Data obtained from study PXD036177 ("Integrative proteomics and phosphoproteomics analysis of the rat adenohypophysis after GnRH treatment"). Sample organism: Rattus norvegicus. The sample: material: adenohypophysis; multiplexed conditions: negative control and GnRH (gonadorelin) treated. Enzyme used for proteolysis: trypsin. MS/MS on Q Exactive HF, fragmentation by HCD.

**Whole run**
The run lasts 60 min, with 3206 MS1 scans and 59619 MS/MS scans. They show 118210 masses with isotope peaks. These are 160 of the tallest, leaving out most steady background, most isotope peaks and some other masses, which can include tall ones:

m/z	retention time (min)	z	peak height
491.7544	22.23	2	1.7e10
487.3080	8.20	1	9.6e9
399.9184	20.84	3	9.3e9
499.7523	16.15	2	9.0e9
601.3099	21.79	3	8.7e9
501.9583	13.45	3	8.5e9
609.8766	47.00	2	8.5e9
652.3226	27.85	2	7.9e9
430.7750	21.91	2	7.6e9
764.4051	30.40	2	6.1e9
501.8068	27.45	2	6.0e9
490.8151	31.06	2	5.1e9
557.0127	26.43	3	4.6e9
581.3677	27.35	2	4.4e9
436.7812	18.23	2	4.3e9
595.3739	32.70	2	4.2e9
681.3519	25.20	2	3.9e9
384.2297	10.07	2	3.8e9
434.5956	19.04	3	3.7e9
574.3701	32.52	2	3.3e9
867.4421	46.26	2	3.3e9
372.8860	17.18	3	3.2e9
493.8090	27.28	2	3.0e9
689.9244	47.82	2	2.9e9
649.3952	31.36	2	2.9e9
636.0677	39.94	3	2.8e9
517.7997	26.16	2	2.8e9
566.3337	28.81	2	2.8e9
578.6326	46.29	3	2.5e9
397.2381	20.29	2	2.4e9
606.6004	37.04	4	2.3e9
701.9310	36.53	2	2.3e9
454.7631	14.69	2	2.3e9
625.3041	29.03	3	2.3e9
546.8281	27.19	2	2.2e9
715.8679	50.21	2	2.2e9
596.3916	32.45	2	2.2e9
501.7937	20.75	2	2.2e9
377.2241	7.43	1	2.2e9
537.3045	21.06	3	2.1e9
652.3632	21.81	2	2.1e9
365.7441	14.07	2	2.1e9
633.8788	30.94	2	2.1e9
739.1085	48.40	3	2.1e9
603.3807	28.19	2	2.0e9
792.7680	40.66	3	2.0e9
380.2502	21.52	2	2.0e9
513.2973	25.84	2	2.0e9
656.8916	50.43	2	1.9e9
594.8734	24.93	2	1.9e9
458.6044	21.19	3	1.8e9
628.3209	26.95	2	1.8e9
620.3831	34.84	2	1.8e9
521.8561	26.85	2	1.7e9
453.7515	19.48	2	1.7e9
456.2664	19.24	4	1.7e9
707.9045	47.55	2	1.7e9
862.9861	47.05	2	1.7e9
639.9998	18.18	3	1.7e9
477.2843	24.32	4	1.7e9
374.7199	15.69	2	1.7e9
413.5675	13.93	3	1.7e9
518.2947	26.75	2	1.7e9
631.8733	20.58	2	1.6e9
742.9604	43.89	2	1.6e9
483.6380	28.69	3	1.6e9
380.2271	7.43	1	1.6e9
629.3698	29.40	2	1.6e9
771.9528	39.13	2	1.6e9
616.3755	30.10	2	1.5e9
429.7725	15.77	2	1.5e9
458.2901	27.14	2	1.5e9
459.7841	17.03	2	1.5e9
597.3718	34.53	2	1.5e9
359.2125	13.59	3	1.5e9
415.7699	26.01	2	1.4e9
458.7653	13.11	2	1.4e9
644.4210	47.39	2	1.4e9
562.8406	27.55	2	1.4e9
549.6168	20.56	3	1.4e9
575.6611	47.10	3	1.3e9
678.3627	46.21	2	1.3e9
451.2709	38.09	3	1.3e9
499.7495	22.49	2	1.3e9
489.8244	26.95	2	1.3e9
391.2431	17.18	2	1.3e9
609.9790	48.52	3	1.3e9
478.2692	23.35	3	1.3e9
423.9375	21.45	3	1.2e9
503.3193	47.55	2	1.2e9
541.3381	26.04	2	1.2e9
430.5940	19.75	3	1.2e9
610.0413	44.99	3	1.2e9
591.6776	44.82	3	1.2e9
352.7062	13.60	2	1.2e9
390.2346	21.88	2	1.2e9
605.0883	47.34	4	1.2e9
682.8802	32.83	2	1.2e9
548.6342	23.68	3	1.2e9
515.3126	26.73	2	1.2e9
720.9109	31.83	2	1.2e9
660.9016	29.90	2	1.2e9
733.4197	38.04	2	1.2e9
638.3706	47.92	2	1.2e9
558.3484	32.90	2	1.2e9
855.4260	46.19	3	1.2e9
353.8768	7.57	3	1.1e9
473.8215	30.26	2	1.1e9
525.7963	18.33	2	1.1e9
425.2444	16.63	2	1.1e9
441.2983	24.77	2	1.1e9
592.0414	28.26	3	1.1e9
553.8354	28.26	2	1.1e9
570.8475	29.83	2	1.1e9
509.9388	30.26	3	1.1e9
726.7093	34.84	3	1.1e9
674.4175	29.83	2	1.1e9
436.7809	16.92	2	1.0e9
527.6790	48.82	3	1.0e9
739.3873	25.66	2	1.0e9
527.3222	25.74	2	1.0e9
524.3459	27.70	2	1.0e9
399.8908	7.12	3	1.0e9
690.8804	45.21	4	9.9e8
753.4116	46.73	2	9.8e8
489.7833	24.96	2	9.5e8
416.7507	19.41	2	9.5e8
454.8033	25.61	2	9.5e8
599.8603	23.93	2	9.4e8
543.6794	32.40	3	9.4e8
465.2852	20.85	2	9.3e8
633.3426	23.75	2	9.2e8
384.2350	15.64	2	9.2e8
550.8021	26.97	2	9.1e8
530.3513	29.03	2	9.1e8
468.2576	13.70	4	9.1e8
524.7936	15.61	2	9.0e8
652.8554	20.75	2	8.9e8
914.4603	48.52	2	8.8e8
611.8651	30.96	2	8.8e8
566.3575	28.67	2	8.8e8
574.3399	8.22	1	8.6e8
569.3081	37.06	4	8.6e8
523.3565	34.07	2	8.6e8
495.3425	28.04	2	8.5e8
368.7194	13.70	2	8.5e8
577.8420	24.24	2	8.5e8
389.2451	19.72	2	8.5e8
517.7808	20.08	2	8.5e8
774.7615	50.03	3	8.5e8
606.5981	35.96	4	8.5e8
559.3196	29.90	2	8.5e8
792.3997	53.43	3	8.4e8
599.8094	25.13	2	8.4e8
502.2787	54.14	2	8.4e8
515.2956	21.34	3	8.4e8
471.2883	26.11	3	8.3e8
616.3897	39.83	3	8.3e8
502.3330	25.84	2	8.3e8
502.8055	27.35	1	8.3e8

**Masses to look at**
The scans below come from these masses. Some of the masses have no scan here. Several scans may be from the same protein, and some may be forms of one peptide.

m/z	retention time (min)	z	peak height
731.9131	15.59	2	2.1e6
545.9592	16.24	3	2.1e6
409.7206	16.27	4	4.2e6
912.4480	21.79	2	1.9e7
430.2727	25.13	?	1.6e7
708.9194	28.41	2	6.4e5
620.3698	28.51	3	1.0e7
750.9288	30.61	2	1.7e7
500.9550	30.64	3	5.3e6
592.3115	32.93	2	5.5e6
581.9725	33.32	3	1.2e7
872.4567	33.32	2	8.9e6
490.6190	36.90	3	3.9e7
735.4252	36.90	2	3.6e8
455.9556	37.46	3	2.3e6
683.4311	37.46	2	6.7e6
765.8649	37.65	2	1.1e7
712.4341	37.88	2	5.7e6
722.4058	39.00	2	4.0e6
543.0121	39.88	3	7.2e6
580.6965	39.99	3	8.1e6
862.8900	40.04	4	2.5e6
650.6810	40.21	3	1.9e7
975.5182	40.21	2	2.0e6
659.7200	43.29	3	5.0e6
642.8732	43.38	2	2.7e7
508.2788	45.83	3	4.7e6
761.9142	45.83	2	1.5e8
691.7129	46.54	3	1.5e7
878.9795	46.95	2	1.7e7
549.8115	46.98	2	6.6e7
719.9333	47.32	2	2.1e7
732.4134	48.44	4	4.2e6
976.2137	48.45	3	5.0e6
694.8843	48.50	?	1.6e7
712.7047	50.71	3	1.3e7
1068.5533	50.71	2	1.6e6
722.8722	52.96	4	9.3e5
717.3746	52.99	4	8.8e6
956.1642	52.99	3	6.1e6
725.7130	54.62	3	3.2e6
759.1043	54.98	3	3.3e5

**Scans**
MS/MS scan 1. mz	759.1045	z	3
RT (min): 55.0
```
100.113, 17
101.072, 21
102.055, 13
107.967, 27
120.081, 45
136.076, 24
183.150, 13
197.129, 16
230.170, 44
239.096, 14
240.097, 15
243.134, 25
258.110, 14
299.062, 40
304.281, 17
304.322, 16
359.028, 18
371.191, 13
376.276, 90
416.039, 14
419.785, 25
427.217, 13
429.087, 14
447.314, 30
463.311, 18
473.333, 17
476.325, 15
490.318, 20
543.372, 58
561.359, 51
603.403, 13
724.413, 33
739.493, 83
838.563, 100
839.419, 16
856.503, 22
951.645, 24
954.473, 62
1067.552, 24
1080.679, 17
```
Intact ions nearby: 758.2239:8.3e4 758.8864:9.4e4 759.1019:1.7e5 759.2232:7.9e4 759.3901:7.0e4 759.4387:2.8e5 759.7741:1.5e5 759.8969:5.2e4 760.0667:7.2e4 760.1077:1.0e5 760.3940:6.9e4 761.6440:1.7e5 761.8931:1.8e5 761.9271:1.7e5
Identified fragments: 101.072 [imm. Q], 102.055 [imm. E], 136.076 [imm. Y], 197.129 [internal PV], 230.170 [intact tag], 240.097 [internal EQ-H2O], 243.134 [internal LE], 258.110 [internal EQ], 371.191 [internal LEQ], 376.276 [y1], 447.314 [y2], 543.372 [b3], 561.359 [y3], 724.413 [y4], 739.493 [b5], 838.563 [b6], 951.645 [b7], 954.473 [y6], 1067.552 [y7], 1080.679 [b8]
Ranked matches:
1. (+229.16)-SLLPVVLEQLDDYNAK(+229.16): near certain
Protein: Laminin subunit alpha-4 (Lama4, F1LTF8)

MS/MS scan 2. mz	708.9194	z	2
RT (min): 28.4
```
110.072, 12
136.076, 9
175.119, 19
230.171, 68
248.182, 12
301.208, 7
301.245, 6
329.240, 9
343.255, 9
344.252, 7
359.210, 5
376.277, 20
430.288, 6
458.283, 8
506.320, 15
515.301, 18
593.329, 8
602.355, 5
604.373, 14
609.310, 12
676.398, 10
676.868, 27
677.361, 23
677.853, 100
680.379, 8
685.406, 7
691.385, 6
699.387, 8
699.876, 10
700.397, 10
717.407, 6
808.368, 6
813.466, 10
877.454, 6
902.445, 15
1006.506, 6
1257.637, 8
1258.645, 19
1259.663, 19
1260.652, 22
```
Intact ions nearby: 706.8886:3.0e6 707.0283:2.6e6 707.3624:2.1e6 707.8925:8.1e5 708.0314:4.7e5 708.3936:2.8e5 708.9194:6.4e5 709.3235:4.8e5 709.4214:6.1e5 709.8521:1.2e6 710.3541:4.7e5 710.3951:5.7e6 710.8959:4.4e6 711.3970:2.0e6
Identified fragments: 230.171 [intact tag], 301.245 [a1], 329.240 [b1], 376.277 [y1], 430.288 [a2], 458.283 [b2], 604.373 [y3], 685.406 [b4], 700.397 [p-NH3²⁺], 813.466 [b5]
Ranked matches:
1. (+229.16)-VEVQQPMK(+229.16): near certain
Protein: Vav guanine nucleotide exchange factor 2 (Vav2, A0A8I6ALS8)

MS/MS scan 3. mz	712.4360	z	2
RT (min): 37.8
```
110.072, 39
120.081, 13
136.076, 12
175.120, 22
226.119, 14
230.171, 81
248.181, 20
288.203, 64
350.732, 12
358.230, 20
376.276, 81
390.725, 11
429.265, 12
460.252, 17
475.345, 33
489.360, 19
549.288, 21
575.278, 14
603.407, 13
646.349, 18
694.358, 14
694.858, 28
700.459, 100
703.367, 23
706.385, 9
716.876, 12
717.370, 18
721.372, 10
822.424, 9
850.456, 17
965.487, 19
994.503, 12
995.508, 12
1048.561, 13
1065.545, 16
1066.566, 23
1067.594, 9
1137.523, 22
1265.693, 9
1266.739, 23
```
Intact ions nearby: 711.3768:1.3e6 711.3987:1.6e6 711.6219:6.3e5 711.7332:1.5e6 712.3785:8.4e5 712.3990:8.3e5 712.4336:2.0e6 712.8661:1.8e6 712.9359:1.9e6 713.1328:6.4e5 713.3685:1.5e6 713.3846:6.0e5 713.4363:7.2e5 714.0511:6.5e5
Identified fragments: 136.076 [imm. Y], 230.171 [intact tag], 358.230 [b1], 376.276 [y1], 429.265 [b2], 489.360 [y2], 703.367 [b4-H2O], 721.372 [b4], 822.424 [b5]
Ranked matches:
1. (+229.16)-QAYETILK(+229.16): near certain
Protein: AP-1 complex subunit beta-1 (Ap1b1, P52303)

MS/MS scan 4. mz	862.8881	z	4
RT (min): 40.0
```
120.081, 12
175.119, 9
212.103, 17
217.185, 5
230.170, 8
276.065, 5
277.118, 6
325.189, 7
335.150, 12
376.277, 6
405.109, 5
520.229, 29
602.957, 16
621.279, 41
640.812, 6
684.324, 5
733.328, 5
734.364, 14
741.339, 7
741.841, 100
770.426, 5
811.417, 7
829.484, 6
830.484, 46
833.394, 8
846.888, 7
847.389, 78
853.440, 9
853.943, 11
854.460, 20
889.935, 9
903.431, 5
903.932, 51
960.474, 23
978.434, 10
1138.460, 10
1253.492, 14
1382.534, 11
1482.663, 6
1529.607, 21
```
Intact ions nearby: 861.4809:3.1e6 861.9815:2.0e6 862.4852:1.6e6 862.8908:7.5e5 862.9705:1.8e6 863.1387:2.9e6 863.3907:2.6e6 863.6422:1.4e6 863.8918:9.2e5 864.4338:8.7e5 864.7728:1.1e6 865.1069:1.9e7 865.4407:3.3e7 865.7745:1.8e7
Identified fragments: 120.081 [imm. F], 175.119 [y1], 212.103 [internal PN], 230.170 [intact tag], 276.065 [internal C(+57.02)D], 277.118 [internal FE], 325.189 [internal PNL], 335.150 [y2], 405.109 [internal EDC(+57.02)], 520.229 [y4], 621.279 [y5], 640.812 [b7²⁺], 684.324 [b8²⁺], 733.328 [b9-NH3²⁺], 734.364 [y6], 741.841 [b9²⁺], 847.389 [b11²⁺], 903.932 [b12²⁺], 960.474 [b13²⁺], 978.434 [y8], 1138.460 [y9], 1253.492 [y10], 1382.534 [y11], 1482.663 [b9], 1529.607 [y12]
Ranked matches:
1. (+229.16)-K(+229.16)C(+57.02)DC(+57.02)SGNSDPNLIFEDC(+57.02)DEITGQC(+57.02)R: near certain
Protein: Laminin subunit alpha-4 (Lama4, F1LTF8)

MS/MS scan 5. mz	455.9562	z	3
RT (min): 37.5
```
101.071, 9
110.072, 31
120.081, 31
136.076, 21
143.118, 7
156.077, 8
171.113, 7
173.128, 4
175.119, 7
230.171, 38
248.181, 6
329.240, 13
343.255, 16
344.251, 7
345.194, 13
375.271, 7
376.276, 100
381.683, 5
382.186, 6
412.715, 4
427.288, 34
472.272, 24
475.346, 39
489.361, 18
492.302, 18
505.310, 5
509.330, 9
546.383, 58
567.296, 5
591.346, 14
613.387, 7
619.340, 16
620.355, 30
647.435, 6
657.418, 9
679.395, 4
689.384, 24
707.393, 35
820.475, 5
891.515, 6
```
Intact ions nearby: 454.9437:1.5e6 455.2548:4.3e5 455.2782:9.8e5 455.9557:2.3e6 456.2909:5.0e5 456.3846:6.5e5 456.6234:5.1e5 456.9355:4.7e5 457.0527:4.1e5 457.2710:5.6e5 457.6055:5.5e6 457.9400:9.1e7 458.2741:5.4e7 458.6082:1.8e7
Identified fragments: 101.071 [imm. Q], 136.076 [imm. Y], 143.118 [internal AV-CO], 171.113 [internal AV], 230.171 [intact tag], 329.240 [b1], 376.276 [y1], 475.346 [y2], 492.302 [b2], 546.383 [y3], 620.355 [b3], 679.395 [a4], 689.384 [b4-H2O], 707.393 [b4], 820.475 [b5], 891.515 [b6]
Ranked matches:
1. (+229.16)-VYQSLAVK(+229.16): near certain
Protein: Antigen peptide transporter 1 (Tap1, P36370)

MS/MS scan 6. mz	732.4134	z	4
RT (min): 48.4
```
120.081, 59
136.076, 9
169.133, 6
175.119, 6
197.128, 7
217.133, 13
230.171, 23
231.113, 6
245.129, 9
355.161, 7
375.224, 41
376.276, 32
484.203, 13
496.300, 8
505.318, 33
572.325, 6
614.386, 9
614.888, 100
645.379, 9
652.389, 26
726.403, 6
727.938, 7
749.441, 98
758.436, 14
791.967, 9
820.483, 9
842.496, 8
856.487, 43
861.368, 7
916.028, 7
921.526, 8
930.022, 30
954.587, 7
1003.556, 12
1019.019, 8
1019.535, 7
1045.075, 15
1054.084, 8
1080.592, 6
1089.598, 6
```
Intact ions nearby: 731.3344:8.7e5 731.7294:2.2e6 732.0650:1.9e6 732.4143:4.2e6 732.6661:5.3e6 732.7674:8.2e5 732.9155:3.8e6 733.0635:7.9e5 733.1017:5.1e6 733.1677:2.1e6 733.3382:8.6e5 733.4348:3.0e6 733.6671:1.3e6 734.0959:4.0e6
Identified fragments: 120.081 [imm. F], 217.133 [internal PF-CO], 230.171 [intact tag], 245.129 [internal PF], 355.161 [internal PEQ], 375.224 [y4²⁺], 376.276 [y1], 484.203 [internal PEQE], 505.318 [y2], 572.325 [b3], 614.888 [b7²⁺], 652.389 [y3], 727.938 [b9²⁺], 749.441 [y4], 791.967 [b10²⁺], 820.483 [y5], 856.487 [b11²⁺], 921.526 [y6], 930.022 [b12²⁺], 1003.556 [b13²⁺], 1045.075 [b14-H2O²⁺], 1054.084 [b14²⁺], 1080.592 [b15-H2O²⁺], 1089.598 [b15²⁺]
Ranked matches:
1. (+229.16)-VNESVIK(+229.16)PEQEFFTAPFEK(+229.16): near certain
Protein: Anoctamin (Ano6, A0A8I6AA94)

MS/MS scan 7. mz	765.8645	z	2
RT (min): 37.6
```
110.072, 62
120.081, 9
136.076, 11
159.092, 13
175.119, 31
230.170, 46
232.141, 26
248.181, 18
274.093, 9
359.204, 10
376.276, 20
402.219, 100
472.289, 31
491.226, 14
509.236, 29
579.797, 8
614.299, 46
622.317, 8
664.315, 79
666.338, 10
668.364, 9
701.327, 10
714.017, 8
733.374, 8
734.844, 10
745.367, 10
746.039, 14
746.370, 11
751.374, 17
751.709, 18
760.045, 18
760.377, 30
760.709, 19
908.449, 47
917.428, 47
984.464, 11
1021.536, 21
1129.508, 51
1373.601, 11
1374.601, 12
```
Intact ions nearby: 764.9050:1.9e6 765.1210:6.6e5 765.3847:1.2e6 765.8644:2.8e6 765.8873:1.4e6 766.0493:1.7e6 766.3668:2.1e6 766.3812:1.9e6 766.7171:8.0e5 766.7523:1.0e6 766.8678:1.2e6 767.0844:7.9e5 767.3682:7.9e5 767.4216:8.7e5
Identified fragments: 159.092 [imm. W], 175.119 [y1], 230.170 [intact tag], 232.141 [y2], 402.219 [b2], 614.299 [b4], 701.327 [b5], 917.428 [y7], 984.464 [b7], 1129.508 [y9]
Ranked matches:
1. (+229.16)-GDPDSPWWEGR: near certain
Protein: Vav guanine nucleotide exchange factor 2 (Vav2, A0A8I6ALS8)

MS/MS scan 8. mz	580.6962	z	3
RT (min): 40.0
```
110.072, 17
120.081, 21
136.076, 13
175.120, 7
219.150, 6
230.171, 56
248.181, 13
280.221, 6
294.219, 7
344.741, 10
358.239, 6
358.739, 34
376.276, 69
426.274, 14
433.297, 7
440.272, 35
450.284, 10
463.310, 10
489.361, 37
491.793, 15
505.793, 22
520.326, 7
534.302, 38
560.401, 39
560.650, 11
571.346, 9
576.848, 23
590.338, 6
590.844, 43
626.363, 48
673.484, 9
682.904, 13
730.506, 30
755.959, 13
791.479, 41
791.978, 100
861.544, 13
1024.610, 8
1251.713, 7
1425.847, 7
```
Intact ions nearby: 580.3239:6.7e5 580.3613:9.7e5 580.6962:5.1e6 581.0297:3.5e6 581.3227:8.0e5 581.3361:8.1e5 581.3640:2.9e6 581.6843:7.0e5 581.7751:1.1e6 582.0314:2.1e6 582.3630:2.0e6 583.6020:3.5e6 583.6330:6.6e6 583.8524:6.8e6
Identified fragments: 136.076 [imm. Y], 230.171 [intact tag], 294.219 [b1²⁺], 358.739 [b2²⁺], 376.276 [y1], 440.272 [b3²⁺], 489.361 [y2], 505.793 [b4²⁺], 534.302 [b5²⁺], 560.401 [y3], 590.844 [b6²⁺], 626.363 [b7²⁺], 673.484 [y4], 682.904 [b8²⁺], 730.506 [y5], 861.544 [y6], 1024.610 [y7], 1251.713 [b7]
Ranked matches:
1. (+229.16)-K(+229.16)EYMGLAIK(+229.16): near certain
Protein: Laminin subunit alpha-4 (Lama4, F1LTF8)

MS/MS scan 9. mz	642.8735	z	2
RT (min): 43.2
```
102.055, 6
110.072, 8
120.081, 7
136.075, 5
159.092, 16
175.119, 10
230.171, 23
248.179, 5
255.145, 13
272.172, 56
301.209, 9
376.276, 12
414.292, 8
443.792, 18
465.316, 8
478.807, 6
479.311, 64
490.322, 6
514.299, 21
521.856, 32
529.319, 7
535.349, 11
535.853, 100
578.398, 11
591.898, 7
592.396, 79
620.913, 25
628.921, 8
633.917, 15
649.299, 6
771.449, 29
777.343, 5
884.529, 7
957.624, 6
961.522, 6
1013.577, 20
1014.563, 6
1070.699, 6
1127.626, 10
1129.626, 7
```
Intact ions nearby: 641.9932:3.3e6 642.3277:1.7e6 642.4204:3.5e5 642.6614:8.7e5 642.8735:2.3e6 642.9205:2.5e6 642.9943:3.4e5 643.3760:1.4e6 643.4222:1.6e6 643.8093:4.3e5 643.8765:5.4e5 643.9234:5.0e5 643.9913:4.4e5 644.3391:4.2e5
Identified fragments: 102.055 [imm. E], 175.119 [y1], 230.171 [intact tag], 255.145 [y2-NH3], 272.172 [y2], 301.209 [b1], 414.292 [b2], 514.299 [y4], 771.449 [b5], 884.529 [b6], 1013.577 [b7]
Ranked matches:
1. (+229.16)-AIIEDLEPR: near certain
Protein: Hook microtubule-tethering protein 3 (Hook3, A0A8I6AQA0)

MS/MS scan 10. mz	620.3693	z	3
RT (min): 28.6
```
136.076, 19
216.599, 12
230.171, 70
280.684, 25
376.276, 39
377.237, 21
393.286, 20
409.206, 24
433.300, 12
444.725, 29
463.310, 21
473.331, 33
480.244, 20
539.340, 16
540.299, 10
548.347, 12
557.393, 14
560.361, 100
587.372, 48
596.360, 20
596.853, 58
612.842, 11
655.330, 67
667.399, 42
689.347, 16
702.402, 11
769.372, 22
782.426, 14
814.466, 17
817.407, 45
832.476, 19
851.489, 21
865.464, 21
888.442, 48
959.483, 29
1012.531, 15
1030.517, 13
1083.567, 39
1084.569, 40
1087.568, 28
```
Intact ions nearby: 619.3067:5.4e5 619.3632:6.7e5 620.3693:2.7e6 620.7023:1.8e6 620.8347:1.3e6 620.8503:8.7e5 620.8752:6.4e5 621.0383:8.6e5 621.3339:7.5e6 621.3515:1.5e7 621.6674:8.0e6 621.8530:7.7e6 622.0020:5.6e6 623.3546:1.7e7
Identified fragments: 136.076 [imm. Y], 230.171 [intact tag], 376.276 [y1], 393.286 [b3²⁺], 433.300 [y2], 539.340 [b5²⁺], 596.360 [y3], 596.853 [b6²⁺], 667.399 [y4], 782.426 [y5]
Ranked matches:
1. (+229.16)-K(+229.16)VVYEN(+0.98)AYGK(+229.16): near certain
Protein: Thioredoxin reductase 1, cytoplasmic (Txnrd1, O89049)

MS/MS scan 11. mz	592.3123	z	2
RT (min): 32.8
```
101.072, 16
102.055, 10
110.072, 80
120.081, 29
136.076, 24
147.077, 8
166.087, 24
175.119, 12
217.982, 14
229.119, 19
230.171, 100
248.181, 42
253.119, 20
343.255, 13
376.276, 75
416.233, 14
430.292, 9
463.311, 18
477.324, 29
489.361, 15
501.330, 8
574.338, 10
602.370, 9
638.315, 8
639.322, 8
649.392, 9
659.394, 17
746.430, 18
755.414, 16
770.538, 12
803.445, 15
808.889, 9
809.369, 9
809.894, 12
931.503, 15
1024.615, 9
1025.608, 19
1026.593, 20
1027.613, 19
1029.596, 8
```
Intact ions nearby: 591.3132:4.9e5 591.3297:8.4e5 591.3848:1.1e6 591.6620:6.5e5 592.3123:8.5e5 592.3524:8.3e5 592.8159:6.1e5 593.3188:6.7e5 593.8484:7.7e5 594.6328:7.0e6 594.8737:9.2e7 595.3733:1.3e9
Identified fragments: 101.072 [imm. Q], 120.081 [imm. F], 166.087 [y1], 230.171 [intact tag], 253.119 [y2], 343.255 [b1], 501.330 [b3], 602.370 [b4], 659.394 [b5], 746.430 [b6], 803.445 [b7], 931.503 [b8]
Ranked matches:
1. (+229.16)-LASTGSGQSF: near certain
Protein: Hook microtubule-tethering protein 3 (Hook3, A0A8I6AQA0)

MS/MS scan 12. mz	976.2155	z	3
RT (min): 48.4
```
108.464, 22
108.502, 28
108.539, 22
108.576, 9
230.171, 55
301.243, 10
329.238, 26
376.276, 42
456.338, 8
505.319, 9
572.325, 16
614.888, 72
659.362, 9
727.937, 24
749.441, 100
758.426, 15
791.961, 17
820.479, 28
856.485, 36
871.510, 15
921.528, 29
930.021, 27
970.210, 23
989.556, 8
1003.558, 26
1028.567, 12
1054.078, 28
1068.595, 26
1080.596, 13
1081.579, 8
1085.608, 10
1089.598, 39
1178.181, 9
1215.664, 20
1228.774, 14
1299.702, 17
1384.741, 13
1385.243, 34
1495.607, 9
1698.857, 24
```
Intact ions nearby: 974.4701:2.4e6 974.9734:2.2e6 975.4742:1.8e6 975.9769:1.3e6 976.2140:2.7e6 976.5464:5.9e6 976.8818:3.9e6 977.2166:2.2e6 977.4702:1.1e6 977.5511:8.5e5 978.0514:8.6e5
The same neutral mass as scan 6, in a different charge state and at about the same time. The peaks in common include scan 6's b13²⁺, b14²⁺, b15²⁺, y1, y2, y4, y5 and y6.
Identified fragments: 230.171 [intact tag], 301.243 [a1], 329.238 [b1], 376.276 [y1], 505.319 [y2], 572.325 [b3], 614.888 [b7²⁺], 659.362 [b4], 727.937 [b9²⁺], 749.441 [y4], 758.426 [b5], 791.961 [b10²⁺], 820.479 [y5], 856.485 [b11²⁺], 871.510 [b6], 921.528 [y6], 930.021 [b12²⁺], 970.210 [p-H2O³⁺], 1003.558 [b13²⁺], 1028.567 [y13²⁺], 1054.078 [b14²⁺], 1068.595 [y7], 1080.596 [b15-H2O²⁺], 1089.598 [b15²⁺], 1215.664 [y8], 1228.774 [b7], 1299.702 [y18²⁺], 1698.857 [y12]
Ranked matches:
1. (+229.16)-VNESVIK(+229.16)PEQEFFTAPFEK(+229.16): near certain
Protein: Anoctamin (Ano6, A0A8I6AA94)

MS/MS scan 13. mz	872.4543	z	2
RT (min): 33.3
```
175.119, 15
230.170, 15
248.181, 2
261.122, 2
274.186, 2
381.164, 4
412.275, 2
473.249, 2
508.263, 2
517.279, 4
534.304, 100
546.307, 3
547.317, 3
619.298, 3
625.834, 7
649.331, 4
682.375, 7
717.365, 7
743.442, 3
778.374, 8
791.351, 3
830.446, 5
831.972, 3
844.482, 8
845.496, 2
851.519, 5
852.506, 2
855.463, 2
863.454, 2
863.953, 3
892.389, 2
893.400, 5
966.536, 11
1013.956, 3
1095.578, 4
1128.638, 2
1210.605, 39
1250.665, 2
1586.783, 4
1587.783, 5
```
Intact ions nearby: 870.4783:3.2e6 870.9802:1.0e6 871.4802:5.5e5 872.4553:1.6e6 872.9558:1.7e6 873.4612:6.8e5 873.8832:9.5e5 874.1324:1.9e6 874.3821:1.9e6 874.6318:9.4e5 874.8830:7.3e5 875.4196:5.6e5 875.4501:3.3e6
Identified fragments: 175.119 [y1], 230.170 [intact tag], 261.122 [internal PY], 274.186 [y2], 381.164 [b1], 517.279 [y4-NH3], 534.304 [y4], 625.834 [y8²⁺], 649.331 [y5], 682.375 [y9²⁺], 717.365 [internal K(+229.16)DED], 778.374 [y6], 863.454 [p-H2O²⁺], 863.953 [p-H2O²⁺ isotope], 893.400 [y7], 966.536 [b4], 1095.578 [b5], 1210.605 [b6], 1250.665 [y8]
Ranked matches:
1. (+229.16)-C(+47.98)LK(+229.16)DEDPYVR: very likely
Protein: AP-1 complex subunit beta-1 (Ap1b1, P52303) (or a close relative)

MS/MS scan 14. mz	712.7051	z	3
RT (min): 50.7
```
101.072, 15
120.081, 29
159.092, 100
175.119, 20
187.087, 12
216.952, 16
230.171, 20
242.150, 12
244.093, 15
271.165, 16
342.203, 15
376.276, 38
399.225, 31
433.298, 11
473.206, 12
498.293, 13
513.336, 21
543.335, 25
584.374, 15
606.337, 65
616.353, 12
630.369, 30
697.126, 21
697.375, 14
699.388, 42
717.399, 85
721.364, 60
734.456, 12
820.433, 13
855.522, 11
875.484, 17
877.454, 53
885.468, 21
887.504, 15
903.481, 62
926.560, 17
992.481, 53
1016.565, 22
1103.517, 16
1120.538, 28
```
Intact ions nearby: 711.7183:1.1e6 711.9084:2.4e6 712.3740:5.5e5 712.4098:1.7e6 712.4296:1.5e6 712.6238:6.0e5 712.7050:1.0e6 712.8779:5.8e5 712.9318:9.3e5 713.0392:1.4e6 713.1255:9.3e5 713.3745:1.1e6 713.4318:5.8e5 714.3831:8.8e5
Identified fragments: 101.072 [imm. Q], 120.081 [imm. F], 159.092 [imm. W], 175.119 [y1], 230.171 [intact tag], 242.150 [internal LQ], 244.093 [internal QD], 543.335 [b3], 606.337 [y5], 630.369 [b4], 699.388 [b5-H2O], 717.399 [b5], 721.364 [y6], 820.433 [y7], 875.484 [a6], 877.454 [y8], 885.468 [b6-H2O], 903.481 [b6], 992.481 [y9], 1016.565 [b7], 1103.517 [y10-NH3], 1120.538 [y10]
Ranked matches:
1. (+229.16)-EALSSWLQDGVDGFQVR: near certain
Protein: Amino acid transporter heavy chain SLC3A2 (Slc3a2, Q794F9)

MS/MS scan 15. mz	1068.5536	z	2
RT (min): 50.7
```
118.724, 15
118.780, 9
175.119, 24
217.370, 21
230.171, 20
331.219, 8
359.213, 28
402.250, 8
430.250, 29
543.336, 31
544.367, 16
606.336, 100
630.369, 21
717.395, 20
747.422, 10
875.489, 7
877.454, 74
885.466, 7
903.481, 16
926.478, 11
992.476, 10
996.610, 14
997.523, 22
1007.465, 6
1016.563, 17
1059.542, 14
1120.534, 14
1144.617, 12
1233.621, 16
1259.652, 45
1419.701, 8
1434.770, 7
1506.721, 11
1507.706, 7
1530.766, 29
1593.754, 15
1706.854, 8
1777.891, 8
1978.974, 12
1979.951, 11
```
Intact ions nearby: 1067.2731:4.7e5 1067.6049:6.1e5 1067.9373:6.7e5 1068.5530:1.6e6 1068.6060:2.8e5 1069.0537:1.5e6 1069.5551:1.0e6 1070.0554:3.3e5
Same neutral mass as scan 14, at another charge and at about the same time. Shared peaks include that scan's b5, b6, b7, y1, y5, y8, y9 and y10.
Identified fragments: 175.119 [y1], 230.171 [intact tag], 331.219 [a1], 359.213 [b1], 402.250 [y3], 430.250 [b2], 543.336 [b3], 606.336 [y5], 630.369 [b4], 717.395 [b5], 875.489 [a6], 877.454 [y8], 885.466 [b6-H2O], 903.481 [b6], 992.476 [y9], 1016.563 [b7], 1059.542 [p-H2O²⁺], 1120.534 [y10], 1144.617 [b8], 1233.621 [y11], 1259.652 [b9], 1419.701 [y12], 1506.721 [y13], 1530.766 [b12], 1593.754 [y14], 1706.854 [y15], 1777.891 [y16]
Ranked matches:
1. (+229.16)-EALSSWLQDGVDGFQVR: near certain
Protein: Amino acid transporter heavy chain SLC3A2 (Slc3a2, Q794F9)

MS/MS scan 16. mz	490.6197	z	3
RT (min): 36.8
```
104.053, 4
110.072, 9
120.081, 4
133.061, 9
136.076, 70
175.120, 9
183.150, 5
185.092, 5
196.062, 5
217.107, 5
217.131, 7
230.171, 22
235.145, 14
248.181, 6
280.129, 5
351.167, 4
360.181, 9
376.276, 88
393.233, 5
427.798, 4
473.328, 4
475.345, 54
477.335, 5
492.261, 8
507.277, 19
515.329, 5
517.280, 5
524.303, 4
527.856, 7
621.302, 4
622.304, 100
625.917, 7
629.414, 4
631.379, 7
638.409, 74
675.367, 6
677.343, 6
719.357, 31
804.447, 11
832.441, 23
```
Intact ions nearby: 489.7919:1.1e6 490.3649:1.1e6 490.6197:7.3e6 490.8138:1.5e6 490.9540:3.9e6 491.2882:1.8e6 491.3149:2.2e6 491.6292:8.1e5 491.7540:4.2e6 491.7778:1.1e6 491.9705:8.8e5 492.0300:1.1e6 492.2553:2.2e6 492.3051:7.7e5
Identified fragments: 136.076 [imm. Y], 230.171 [intact tag], 376.276 [y1], 393.233 [b1], 475.345 [y2], 507.277 [b2], 622.304 [b3], 638.409 [y3], 719.357 [b4], 804.447 [a5], 832.441 [b5]
Ranked matches:
1. (+229.16)-YNDPIYVK(+229.16): near certain
Protein: AP-1 complex subunit beta-1 (Ap1b1, P52303) (or a close relative)

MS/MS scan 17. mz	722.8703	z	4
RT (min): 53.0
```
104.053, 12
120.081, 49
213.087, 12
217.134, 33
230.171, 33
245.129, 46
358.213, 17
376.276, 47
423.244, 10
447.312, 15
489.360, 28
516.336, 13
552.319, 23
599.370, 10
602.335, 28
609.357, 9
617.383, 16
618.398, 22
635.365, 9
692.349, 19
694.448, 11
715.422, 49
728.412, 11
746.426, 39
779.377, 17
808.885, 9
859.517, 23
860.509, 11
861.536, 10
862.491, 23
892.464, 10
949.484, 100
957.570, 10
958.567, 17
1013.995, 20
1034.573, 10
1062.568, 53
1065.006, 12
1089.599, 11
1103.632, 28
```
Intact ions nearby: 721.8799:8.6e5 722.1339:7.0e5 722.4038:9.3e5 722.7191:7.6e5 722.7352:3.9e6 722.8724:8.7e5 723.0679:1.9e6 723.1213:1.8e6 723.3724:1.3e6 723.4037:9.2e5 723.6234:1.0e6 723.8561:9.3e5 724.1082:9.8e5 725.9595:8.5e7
Identified fragments: 104.053 [imm. M], 120.081 [imm. F], 230.171 [intact tag], 358.213 [internal LFP], 376.276 [y1], 489.360 [y2], 602.335 [b4], 618.398 [y3], 715.422 [b5], 808.885 [y11²⁺], 862.491 [b6], 1013.995 [y15²⁺]
Ranked matches:
1. (+229.16)-DVSALFPDVVNC(+57.02)MQTDNLELK(+229.16) and a sodium ion in place of a proton (+21.982 Da), position not fixed by the fragments: toss-up
Protein: AP-1 complex subunit beta-1 (Ap1b1, P52303), if the peptide is right

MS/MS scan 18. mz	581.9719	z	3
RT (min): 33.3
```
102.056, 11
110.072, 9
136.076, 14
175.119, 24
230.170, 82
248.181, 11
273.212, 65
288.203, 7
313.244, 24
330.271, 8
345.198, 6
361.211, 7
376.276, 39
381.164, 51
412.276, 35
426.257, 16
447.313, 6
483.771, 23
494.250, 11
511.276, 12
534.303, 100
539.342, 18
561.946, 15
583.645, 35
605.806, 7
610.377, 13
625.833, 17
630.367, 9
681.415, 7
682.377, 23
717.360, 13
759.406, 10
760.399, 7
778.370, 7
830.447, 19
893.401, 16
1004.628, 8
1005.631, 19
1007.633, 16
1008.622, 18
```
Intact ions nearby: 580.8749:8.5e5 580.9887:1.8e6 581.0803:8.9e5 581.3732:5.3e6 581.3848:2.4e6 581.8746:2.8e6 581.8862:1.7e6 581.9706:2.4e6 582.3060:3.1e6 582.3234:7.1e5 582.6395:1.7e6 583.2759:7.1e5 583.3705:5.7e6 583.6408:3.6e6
The same neutral mass as scan 13, at another charge and at about the same time. Recurring here: that scan's b1, y1, y4, y6, y7, y8²⁺ and y9²⁺.
Identified fragments: 102.056 [imm. E], 136.076 [imm. Y], 175.119 [y1], 230.170 [intact tag], 381.164 [b1], 426.257 [b3²⁺], 483.771 [b4²⁺], 494.250 [b2], 534.303 [y4], 605.806 [b6²⁺], 625.833 [y8²⁺], 682.377 [y9²⁺], 717.360 [internal K(+229.16)DED], 778.370 [y6], 893.401 [y7]
Ranked matches:
1. (+229.16)-C(+47.98)LK(+229.16)DEDPYVR: very likely
Protein: AP-1 complex subunit beta-1 (Ap1b1, P52303) (or a close relative)

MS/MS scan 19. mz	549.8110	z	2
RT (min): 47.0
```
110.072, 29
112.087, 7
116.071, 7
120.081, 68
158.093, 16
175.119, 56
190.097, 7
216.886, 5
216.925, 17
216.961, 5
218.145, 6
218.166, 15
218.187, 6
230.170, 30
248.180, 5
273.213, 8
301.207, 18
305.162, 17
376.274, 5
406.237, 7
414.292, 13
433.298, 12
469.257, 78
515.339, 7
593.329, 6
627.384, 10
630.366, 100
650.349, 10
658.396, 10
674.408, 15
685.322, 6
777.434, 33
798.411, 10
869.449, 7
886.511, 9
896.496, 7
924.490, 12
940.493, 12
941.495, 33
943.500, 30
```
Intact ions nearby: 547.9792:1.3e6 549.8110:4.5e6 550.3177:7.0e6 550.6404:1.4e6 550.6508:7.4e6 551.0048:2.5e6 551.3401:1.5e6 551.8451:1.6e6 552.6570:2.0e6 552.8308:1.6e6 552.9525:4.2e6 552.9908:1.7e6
Identified fragments: 112.087 [imm. R-NH3], 120.081 [imm. F], 158.093 [y1-NH3], 175.119 [y1], 230.170 [intact tag], 273.213 [a1], 301.207 [b1], 305.162 [y2-NH3], 414.292 [b2], 469.257 [y3], 515.339 [b3], 630.366 [b4], 777.434 [b5], 798.411 [y6]
Ranked matches:
1. (+229.16)-ALTDFFR: near certain
Protein: Grancalcin (Gca, D3ZYI0)
Likely co-fragmented peptide: (+229.16)-DITVLDLGC(+57.02)GK(+229.16), 3+, precursor 550.32. Ions: 376.274 [y1], 433.298 [y2], 593.329 [y3], 650.349 [y4], 658.396 [b4], 886.511 [b6]

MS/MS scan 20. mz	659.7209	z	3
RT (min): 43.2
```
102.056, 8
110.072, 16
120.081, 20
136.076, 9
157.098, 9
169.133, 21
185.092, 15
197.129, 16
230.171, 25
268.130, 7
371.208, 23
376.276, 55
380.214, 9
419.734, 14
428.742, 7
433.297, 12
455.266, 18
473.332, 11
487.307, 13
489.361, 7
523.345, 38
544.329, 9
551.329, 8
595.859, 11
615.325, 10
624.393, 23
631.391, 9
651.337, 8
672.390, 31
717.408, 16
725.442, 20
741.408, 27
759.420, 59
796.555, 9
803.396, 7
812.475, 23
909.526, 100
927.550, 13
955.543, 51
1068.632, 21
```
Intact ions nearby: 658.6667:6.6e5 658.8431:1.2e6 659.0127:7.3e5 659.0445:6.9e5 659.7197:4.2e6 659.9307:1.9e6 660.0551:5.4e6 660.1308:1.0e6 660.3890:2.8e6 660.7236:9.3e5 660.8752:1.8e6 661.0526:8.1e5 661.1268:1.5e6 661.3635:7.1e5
Identified fragments: 120.081 [imm. F], 157.098 [internal VG], 169.133 [internal PV-CO], 185.092 [internal SP], 197.129 [internal PV], 230.171 [intact tag], 376.276 [y1], 455.266 [y6²⁺], 487.307 [b3], 523.345 [y2], 544.329 [b4], 624.393 [y3], 672.390 [b5], 717.408 [y11²⁺], 725.442 [y4], 741.408 [b6-H2O], 759.420 [b6], 812.475 [y5], 909.526 [y6], 927.550 [a8], 955.543 [b8], 1068.632 [b9]
Ranked matches:
1. (+229.16)-ASVGQSPVLPSTTFK(+229.16): near certain
Protein: Regulation of nuclear pre-mRNA domain containing 2 (Rprd2, A0A0G2JTD1)

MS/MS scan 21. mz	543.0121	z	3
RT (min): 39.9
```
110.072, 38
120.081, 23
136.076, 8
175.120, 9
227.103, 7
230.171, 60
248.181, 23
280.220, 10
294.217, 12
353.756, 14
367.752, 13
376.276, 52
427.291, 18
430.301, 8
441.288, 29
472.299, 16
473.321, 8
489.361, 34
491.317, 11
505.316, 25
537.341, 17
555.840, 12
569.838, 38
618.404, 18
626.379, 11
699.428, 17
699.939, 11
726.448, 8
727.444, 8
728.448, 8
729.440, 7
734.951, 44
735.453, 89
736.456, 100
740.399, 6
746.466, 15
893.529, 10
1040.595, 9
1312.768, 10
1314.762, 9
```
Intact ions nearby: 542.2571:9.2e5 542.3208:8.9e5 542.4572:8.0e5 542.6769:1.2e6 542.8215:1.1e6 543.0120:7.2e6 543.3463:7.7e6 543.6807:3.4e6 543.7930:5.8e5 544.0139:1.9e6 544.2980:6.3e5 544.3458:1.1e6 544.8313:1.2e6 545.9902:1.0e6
Identified fragments: 120.081 [imm. F], 230.171 [intact tag], 294.217 [b1²⁺], 367.752 [b2²⁺], 376.276 [y1], 441.288 [b3²⁺], 489.361 [y2], 505.316 [b4²⁺], 537.341 [p-NH3³⁺], 569.838 [b5²⁺], 618.404 [y3], 626.379 [b6²⁺], 728.448 [y4-H2O], 729.440 [y4-NH3], 746.466 [y4], 893.529 [y5], 1040.595 [y6]
Ranked matches:
1. (+229.16)-K(+229.16)FFQEIK(+229.16): near certain
Protein: UBX domain protein 6 (Ubxn6, A0A0G2K012)

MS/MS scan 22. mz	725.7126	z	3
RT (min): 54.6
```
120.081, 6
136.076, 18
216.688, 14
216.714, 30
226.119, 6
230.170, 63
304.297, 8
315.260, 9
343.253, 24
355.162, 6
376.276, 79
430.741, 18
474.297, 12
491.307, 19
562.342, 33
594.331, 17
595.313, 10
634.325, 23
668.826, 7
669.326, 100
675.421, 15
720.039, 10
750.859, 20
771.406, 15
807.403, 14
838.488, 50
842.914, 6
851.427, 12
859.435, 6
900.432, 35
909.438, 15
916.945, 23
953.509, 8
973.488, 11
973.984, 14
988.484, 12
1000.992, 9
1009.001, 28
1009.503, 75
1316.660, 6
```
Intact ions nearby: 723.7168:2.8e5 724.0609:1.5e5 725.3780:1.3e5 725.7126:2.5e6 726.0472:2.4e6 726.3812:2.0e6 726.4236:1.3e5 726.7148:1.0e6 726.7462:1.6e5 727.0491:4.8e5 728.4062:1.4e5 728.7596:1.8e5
Identified fragments: none
Ranked matches: no reliable match

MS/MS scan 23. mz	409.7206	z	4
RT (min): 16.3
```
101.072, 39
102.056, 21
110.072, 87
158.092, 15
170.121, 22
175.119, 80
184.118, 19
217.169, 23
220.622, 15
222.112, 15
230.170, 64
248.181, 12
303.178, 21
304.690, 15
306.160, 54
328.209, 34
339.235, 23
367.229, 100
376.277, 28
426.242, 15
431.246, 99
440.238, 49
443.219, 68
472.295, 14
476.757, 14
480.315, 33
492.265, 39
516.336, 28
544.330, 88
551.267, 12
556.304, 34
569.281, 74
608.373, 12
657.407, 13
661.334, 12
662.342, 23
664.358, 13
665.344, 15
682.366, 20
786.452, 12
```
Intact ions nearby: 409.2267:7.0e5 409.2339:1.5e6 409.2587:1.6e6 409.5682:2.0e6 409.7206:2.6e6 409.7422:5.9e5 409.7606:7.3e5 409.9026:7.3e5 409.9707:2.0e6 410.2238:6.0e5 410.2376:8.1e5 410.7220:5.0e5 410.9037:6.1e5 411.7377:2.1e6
Identified fragments: 101.072 [imm. Q], 102.056 [imm. E], 110.072 [imm. H], 158.092 [y1-NH3], 175.119 [y1], 184.118 [b1²⁺], 222.112 [y3²⁺], 230.170 [intact tag], 304.690 [b3²⁺], 306.160 [y2], 339.235 [a1], 367.229 [b1], 443.219 [y3], 476.757 [b6²⁺], 480.315 [b2], 556.304 [y4], 608.373 [b3]
Ranked matches:
1. (+229.16)-HLQENTQLHMR: near certain
Protein: TNF receptor-associated factor 6 (Traf6, B5DF45)
Likely co-fragmented peptide: (+229.16)-SNLLEHQR, 3+, precursor 409.23. Ions: 303.178 [y2], 431.246 [b2], 440.238 [y3], 544.330 [b3], 569.281 [y4], 682.366 [y5], 786.452 [b5]

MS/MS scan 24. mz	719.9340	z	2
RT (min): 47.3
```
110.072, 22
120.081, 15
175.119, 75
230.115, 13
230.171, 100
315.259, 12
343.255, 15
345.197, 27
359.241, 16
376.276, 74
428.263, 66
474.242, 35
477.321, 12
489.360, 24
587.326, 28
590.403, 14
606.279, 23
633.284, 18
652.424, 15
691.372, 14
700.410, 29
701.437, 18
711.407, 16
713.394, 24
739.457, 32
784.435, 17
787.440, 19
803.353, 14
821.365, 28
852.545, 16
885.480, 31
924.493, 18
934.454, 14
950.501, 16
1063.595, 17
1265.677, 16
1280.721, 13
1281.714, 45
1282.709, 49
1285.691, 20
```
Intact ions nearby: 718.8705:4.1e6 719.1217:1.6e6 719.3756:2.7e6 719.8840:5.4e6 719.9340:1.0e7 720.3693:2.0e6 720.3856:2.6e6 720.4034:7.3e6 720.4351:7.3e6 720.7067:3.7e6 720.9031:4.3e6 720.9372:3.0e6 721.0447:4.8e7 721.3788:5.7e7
Identified fragments: 230.171 [intact tag], 345.197 [b1], 376.276 [y1], 474.242 [b2], 489.360 [y2], 587.326 [b3], 652.424 [y3], 700.410 [b4], 739.457 [y4], 787.440 [b5], 852.545 [y5], 950.501 [b6], 1063.595 [b7]
Ranked matches:
1. (+229.16)-DELLSYIK(+229.16): near certain
Protein: CCA tRNA nucleotidyltransferase 1, mitochondrial (Trnt1, Q4VBH2)

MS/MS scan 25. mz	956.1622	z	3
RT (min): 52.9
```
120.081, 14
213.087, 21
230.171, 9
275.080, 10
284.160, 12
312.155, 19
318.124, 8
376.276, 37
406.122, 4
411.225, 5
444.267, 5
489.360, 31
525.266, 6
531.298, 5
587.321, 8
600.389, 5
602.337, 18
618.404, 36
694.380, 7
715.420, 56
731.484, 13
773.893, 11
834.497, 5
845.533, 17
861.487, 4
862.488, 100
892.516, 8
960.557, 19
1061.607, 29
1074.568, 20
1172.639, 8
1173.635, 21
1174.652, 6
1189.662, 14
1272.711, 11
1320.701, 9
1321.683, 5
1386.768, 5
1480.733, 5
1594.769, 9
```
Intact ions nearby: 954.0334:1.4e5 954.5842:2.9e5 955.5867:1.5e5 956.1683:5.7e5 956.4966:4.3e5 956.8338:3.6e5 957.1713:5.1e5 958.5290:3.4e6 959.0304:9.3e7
Identified fragments: 120.081 [imm. F], 213.087 [internal PD], 230.171 [intact tag], 275.080 [internal NC(+57.02)], 312.155 [internal PDV], 376.276 [y1], 406.122 [internal NC(+57.02)M], 411.225 [internal PDVV], 444.267 [b2], 489.360 [y2], 525.266 [internal PDVVN], 531.298 [b3], 600.389 [y3-H2O], 602.337 [b4], 618.404 [y3], 715.420 [b5], 731.484 [y4], 834.497 [a6], 845.533 [y5], 862.488 [b6], 960.557 [y6], 1061.607 [y7], 1074.568 [b8], 1172.639 [y8-NH3], 1173.635 [b9], 1189.662 [y8], 1272.711 [b10], 1320.701 [y9], 1480.733 [y10], 1594.769 [y11]
Ranked matches:
1. (+229.16)-DVSALFPDVVNC(+57.02)MQTDNLELK(+229.16): near certain
Protein: AP-1 complex subunit beta-1 (Ap1b1, P52303)

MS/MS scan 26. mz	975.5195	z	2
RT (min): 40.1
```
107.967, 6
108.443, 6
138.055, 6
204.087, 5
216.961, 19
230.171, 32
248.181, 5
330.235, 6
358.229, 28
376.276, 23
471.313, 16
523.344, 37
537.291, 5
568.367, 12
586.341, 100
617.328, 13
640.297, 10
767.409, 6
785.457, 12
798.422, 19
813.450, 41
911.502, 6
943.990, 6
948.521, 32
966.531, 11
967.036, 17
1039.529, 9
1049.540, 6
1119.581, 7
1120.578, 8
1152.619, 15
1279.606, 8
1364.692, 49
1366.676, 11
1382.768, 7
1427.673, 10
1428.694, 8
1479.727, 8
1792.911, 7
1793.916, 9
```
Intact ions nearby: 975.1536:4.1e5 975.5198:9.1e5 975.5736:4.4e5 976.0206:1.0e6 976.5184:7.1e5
Identified fragments: 230.171 [intact tag], 330.235 [a1], 358.229 [b1], 376.276 [y1], 471.313 [b2], 523.344 [y2], 586.341 [b3], 767.409 [y4], 798.422 [b5], 911.502 [b6], 1039.529 [y7], 1152.619 [y8], 1364.692 [y10], 1427.673 [b11], 1479.727 [y11]
Ranked matches:
1. (+229.16)-QIDPDLGSQEDFK(+229.16): near certain
Protein: Amino acid transporter heavy chain SLC3A2 (Slc3a2, Q794F9)

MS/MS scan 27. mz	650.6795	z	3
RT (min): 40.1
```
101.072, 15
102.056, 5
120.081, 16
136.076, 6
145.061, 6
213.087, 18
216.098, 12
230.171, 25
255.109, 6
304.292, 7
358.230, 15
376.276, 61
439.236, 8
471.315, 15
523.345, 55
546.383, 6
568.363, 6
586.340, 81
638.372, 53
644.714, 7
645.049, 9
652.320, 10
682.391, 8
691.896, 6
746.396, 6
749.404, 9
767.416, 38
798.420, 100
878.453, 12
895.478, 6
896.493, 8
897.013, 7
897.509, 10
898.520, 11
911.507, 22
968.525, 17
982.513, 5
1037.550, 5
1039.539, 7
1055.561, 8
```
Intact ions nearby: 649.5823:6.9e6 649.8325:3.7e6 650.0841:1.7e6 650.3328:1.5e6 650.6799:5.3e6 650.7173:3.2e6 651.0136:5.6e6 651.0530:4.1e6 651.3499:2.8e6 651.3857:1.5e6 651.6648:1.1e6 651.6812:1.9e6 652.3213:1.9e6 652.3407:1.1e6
Same neutral mass as scan 26, in a different charge state and at about the same time. The peaks in common include that scan's b2, b3, b5, b6, y1, y2, y4 and y7.
Identified fragments: 101.072 [imm. Q], 102.056 [imm. E], 120.081 [imm. F], 145.061 [internal GS], 213.087 [internal DP], 216.098 [internal SQ], 230.171 [intact tag], 358.230 [b1], 376.276 [y1], 439.236 [y5-H2O²⁺], 471.315 [b2], 523.345 [y2], 586.340 [b3], 638.372 [y3], 749.404 [y4-H2O], 767.416 [y4], 798.420 [b5], 878.453 [y5-NH3], 895.478 [y5], 911.507 [b6], 968.525 [b7], 982.513 [y6], 1037.550 [b8-H2O], 1039.539 [y7], 1055.561 [b8]
Ranked matches:
1. (+229.16)-QIDPDLGSQEDFK(+229.16): near certain
Protein: Amino acid transporter heavy chain SLC3A2 (Slc3a2, Q794F9)

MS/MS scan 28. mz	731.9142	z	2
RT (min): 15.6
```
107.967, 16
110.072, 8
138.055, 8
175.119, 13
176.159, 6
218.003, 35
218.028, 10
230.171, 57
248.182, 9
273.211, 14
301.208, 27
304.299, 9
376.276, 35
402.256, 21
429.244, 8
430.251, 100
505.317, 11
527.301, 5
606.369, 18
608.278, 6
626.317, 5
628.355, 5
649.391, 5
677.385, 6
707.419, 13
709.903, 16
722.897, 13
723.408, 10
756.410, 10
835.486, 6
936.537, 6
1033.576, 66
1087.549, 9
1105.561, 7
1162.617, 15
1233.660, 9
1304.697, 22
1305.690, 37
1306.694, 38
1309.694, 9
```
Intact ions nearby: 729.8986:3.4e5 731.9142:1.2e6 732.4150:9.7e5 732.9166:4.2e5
Identified fragments: 230.171 [intact tag], 273.211 [a1], 301.208 [b1], 376.276 [y1], 402.256 [a2], 430.251 [b2], 505.317 [y2], 527.301 [b3], 606.369 [y3], 628.355 [b4], 707.419 [y4], 723.408 [p-NH3²⁺], 756.410 [b5], 1033.576 [y7], 1087.549 [b8], 1162.617 [y8]
Ranked matches:
1. (+229.16)-AEPTQTTEK(+229.16): near certain
Protein: Laminin subunit alpha-4 (Lama4, F1LTF8)

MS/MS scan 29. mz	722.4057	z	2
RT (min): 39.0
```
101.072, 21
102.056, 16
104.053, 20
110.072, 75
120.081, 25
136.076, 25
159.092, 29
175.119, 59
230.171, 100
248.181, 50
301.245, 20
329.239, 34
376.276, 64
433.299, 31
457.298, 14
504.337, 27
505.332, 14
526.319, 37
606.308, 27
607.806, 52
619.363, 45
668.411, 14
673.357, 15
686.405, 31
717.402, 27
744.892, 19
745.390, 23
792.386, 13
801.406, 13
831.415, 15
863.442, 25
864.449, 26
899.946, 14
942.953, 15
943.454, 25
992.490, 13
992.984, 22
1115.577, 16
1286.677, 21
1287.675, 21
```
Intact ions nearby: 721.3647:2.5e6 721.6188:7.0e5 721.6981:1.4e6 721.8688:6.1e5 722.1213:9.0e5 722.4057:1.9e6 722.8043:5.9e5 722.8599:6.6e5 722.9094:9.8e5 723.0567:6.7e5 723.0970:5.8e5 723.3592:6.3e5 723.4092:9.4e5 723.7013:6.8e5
Identified fragments: 101.072 [imm. Q], 102.056 [imm. E], 175.119 [y1], 230.171 [intact tag], 301.245 [a1], 329.239 [b1], 457.298 [b2], 1115.577 [y10]
Ranked matches:
1. (+229.16)-VQGLLEEEAAR: very likely
2. (+229.16)-ARQRQEEAAR: long shot
Protein: Sterile alpha motif domain containing 1 (Samd1, A0A8I6AKG2)

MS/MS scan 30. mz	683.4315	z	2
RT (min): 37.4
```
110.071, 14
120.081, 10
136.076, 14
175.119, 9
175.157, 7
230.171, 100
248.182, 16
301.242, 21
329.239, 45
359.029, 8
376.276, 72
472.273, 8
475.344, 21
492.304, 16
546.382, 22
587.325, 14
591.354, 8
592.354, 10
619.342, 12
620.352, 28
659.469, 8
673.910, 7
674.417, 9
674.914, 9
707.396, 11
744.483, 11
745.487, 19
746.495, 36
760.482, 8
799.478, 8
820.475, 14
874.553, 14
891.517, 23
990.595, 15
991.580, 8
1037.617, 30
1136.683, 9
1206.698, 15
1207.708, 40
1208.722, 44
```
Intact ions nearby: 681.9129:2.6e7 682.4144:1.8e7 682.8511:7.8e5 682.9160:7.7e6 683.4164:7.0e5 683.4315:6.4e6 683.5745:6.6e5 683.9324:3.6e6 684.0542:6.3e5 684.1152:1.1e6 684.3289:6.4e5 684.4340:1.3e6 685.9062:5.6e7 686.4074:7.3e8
The same neutral mass as scan 5, at another charge and at about the same time. Recurring here: scan 5's b2, b3, b4, b5, b6, y1, y2 and y3.
Identified fragments: 136.076 [imm. Y], 230.171 [intact tag], 301.242 [a1], 329.239 [b1], 376.276 [y1], 475.344 [y2], 492.304 [b2], 546.382 [y3], 620.352 [b3], 659.469 [y4], 674.417 [p-H2O²⁺], 674.914 [p-NH3²⁺], 707.396 [b4], 746.495 [y5], 820.475 [b5], 874.553 [y6], 891.517 [b6], 990.595 [b7], 1037.617 [y7]
Ranked matches:
1. (+229.16)-VYQSLAVK(+229.16): near certain
Protein: Antigen peptide transporter 1 (Tap1, P36370)

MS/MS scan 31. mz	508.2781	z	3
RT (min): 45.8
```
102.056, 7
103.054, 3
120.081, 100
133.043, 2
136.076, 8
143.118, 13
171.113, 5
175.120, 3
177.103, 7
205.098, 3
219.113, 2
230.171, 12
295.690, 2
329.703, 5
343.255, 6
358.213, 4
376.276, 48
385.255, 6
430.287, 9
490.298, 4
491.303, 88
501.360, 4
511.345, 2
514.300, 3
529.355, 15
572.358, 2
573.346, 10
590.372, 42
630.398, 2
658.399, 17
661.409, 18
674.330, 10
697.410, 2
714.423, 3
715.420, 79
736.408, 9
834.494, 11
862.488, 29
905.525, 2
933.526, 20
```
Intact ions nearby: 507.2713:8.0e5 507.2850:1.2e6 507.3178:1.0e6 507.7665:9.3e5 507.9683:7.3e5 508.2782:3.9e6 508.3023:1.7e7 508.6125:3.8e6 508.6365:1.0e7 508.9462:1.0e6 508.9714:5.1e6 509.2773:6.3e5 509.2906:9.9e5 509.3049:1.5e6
Identified fragments: 102.056 [imm. E], 133.043 [imm. C(cam)], 136.076 [imm. Y], 175.120 [y1], 230.171 [intact tag], 343.255 [b1], 385.255 [y3], 514.300 [y4], 573.346 [b3], 674.330 [y5], 736.408 [b4]
Ranked matches:
1. (+229.16)-ITEYLC(+57.02)EPLR: very likely
Protein: AP-1 complex subunit beta-1 (Ap1b1, P52303) (or a close relative)
Likely co-fragmented peptide: (+229.16)-LSVEGFAVDK(+229.16), 3+, precursor 508.30. Ions: 376.276 [y1], 430.287 [b2], 491.303 [y2], 529.355 [b3], 590.372 [y3], 658.399 [b4], 661.409 [y4], 715.420 [b5], 862.488 [b6], 933.526 [b7]

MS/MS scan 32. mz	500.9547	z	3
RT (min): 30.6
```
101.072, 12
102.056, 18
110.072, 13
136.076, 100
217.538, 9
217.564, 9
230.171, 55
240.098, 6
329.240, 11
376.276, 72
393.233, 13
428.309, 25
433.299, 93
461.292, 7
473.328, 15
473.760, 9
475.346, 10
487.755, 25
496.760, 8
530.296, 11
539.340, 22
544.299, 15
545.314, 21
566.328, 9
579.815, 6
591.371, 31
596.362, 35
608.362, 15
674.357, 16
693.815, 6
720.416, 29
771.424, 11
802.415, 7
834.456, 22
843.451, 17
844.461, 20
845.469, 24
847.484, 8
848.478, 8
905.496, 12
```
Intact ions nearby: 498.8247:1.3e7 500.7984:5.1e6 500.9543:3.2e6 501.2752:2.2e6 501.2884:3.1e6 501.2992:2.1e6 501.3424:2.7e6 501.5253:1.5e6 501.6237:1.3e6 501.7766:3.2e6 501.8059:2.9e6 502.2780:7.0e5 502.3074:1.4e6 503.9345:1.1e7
Compared with scan 10, this peptide measures about 358.24 Da lighter. The peaks in common include scan 10's y1, y2 and y3.
Identified fragments: 102.056 [imm. E], 136.076 [imm. Y], 230.171 [intact tag], 329.240 [b1], 376.276 [y1], 428.309 [b2], 433.299 [y2], 591.371 [b3], 596.362 [y3], 720.416 [b4], 834.456 [b5], 905.496 [b6]
Ranked matches:
1. (+229.16)-VVYENAYGK(+229.16): near certain
Protein: Thioredoxin reductase 1, cytoplasmic (Txnrd1, O89049)

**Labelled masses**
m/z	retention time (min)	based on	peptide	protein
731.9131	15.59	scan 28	(+229.16)-AEPTQTTEK(+229.16)	Lama4
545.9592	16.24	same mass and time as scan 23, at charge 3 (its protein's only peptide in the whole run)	(+229.16)-HLQENTQLHMR	Traf6 (rests on one peptide)
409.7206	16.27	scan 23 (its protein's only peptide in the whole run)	(+229.16)-HLQENTQLHMR	Traf6 (rests on one peptide)
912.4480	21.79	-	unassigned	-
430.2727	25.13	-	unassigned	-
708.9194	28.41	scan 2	(+229.16)-VEVQQPMK(+229.16)	Vav2
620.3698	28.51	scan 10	(+229.16)-K(+229.16)VVYEN(+0.98)AYGK(+229.16)	Txnrd1
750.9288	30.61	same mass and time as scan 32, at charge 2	(+229.16)-VVYENAYGK(+229.16)	Txnrd1
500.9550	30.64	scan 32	(+229.16)-VVYENAYGK(+229.16)	Txnrd1
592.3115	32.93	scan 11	(+229.16)-LASTGSGQSF	Hook3
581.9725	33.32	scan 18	(+229.16)-C(+47.98)LK(+229.16)DEDPYVR	Ap1b1 (or a close relative)
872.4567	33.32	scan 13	(+229.16)-C(+47.98)LK(+229.16)DEDPYVR	Ap1b1 (or a close relative)
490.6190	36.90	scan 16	(+229.16)-YNDPIYVK(+229.16)	Ap1b1 (or a close relative)
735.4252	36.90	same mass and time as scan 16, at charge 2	(+229.16)-YNDPIYVK(+229.16)	Ap1b1 (or a close relative)
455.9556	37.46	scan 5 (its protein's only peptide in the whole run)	(+229.16)-VYQSLAVK(+229.16)	Tap1 (rests on one peptide)
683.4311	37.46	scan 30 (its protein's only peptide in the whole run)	(+229.16)-VYQSLAVK(+229.16)	Tap1 (rests on one peptide)
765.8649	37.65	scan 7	(+229.16)-GDPDSPWWEGR	Vav2
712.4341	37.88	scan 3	(+229.16)-QAYETILK(+229.16)	Ap1b1
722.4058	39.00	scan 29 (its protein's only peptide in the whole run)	(+229.16)-VQGLLEEEAAR	Samd1 (rests on one peptide)
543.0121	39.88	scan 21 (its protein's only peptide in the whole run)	(+229.16)-K(+229.16)FFQEIK(+229.16)	Ubxn6 (rests on one peptide)
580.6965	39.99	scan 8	(+229.16)-K(+229.16)EYMGLAIK(+229.16)	Lama4
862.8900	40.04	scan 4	(+229.16)-K(+229.16)C(+57.02)DC(+57.02)SGNSDPNLIFEDC(+57.02)DEITGQC(+57.02)R	Lama4
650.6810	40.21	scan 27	(+229.16)-QIDPDLGSQEDFK(+229.16)	Slc3a2
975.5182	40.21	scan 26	(+229.16)-QIDPDLGSQEDFK(+229.16)	Slc3a2
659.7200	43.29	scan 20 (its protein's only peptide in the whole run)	(+229.16)-ASVGQSPVLPSTTFK(+229.16)	Rprd2 (rests on one peptide)
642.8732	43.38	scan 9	(+229.16)-AIIEDLEPR	Hook3
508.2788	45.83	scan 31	(+229.16)-ITEYLC(+57.02)EPLR	Ap1b1 (or a close relative)
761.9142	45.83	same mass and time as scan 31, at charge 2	(+229.16)-ITEYLC(+57.02)EPLR	Ap1b1 (or a close relative)
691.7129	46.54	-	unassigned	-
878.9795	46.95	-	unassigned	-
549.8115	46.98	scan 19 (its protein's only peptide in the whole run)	(+229.16)-ALTDFFR	Gca (rests on one peptide)
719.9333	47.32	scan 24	(+229.16)-DELLSYIK(+229.16)	Trnt1
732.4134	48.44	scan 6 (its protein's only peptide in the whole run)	(+229.16)-VNESVIK(+229.16)PEQEFFTAPFEK(+229.16)	Ano6 (rests on one peptide)
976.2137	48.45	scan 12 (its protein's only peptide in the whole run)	(+229.16)-VNESVIK(+229.16)PEQEFFTAPFEK(+229.16)	Ano6 (rests on one peptide)
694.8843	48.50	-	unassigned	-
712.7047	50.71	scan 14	(+229.16)-EALSSWLQDGVDGFQVR	Slc3a2
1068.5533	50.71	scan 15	(+229.16)-EALSSWLQDGVDGFQVR	Slc3a2
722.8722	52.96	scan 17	(+229.16)-DVSALFPDVVNC(+57.02)MQTDNLELK(+229.16) and a sodium ion in place of a proton (+21.982 Da), position not fixed by the fragments (only a guess)	Ap1b1, if the peptide is right
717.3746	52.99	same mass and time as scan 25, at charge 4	(+229.16)-DVSALFPDVVNC(+57.02)MQTDNLELK(+229.16)	Ap1b1
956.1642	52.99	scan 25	(+229.16)-DVSALFPDVVNC(+57.02)MQTDNLELK(+229.16)	Ap1b1
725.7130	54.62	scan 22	unassigned	-
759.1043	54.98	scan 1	(+229.16)-SLLPVVLEQLDDYNAK(+229.16)	Lama4

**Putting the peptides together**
- Scans 1, 4, 8 and 28: 4 peptides of Laminin subunit alpha-4 (Lama4, F1LTF8). These scans cover residues 186-210, 462-477, 887-895 and 1339-1347 of its 1817 residues.
- Scans 2 and 7: 2 peptides of Vav guanine nucleotide exchange factor 2 (Vav2, A0A8I6ALS8). These scans cover residues 178-185 and 617-627 of its 873 residues.
- Scans 3, 13, 16, 18, 25 and 31: 5 peptides of AP-1 complex subunit beta-1 (Ap1b1, P52303). These scans cover residues 46-66, 118-127, 129-138, 328-335 and 941-948 of its 949 residues. 3 of the peptides could also come from a close relative. Scan 17 may belong here too.
- Scans 9 and 11: 2 peptides of Hook microtubule-tethering protein 3 (Hook3, A0A8I6AQA0). These scans cover residues 569-577 and 687-696 of its 720 residues.
- Scans 10 and 32: 2 peptides of Thioredoxin reductase 1, cytoplasmic (Txnrd1, O89049). These scans cover residues 124-133 of its 499 residues.
- Scans 14, 15, 26 and 27: 2 peptides of Amino acid transporter heavy chain SLC3A2 (Slc3a2, Q794F9). These scans cover residues 172-184 and 226-242 of its 527 residues.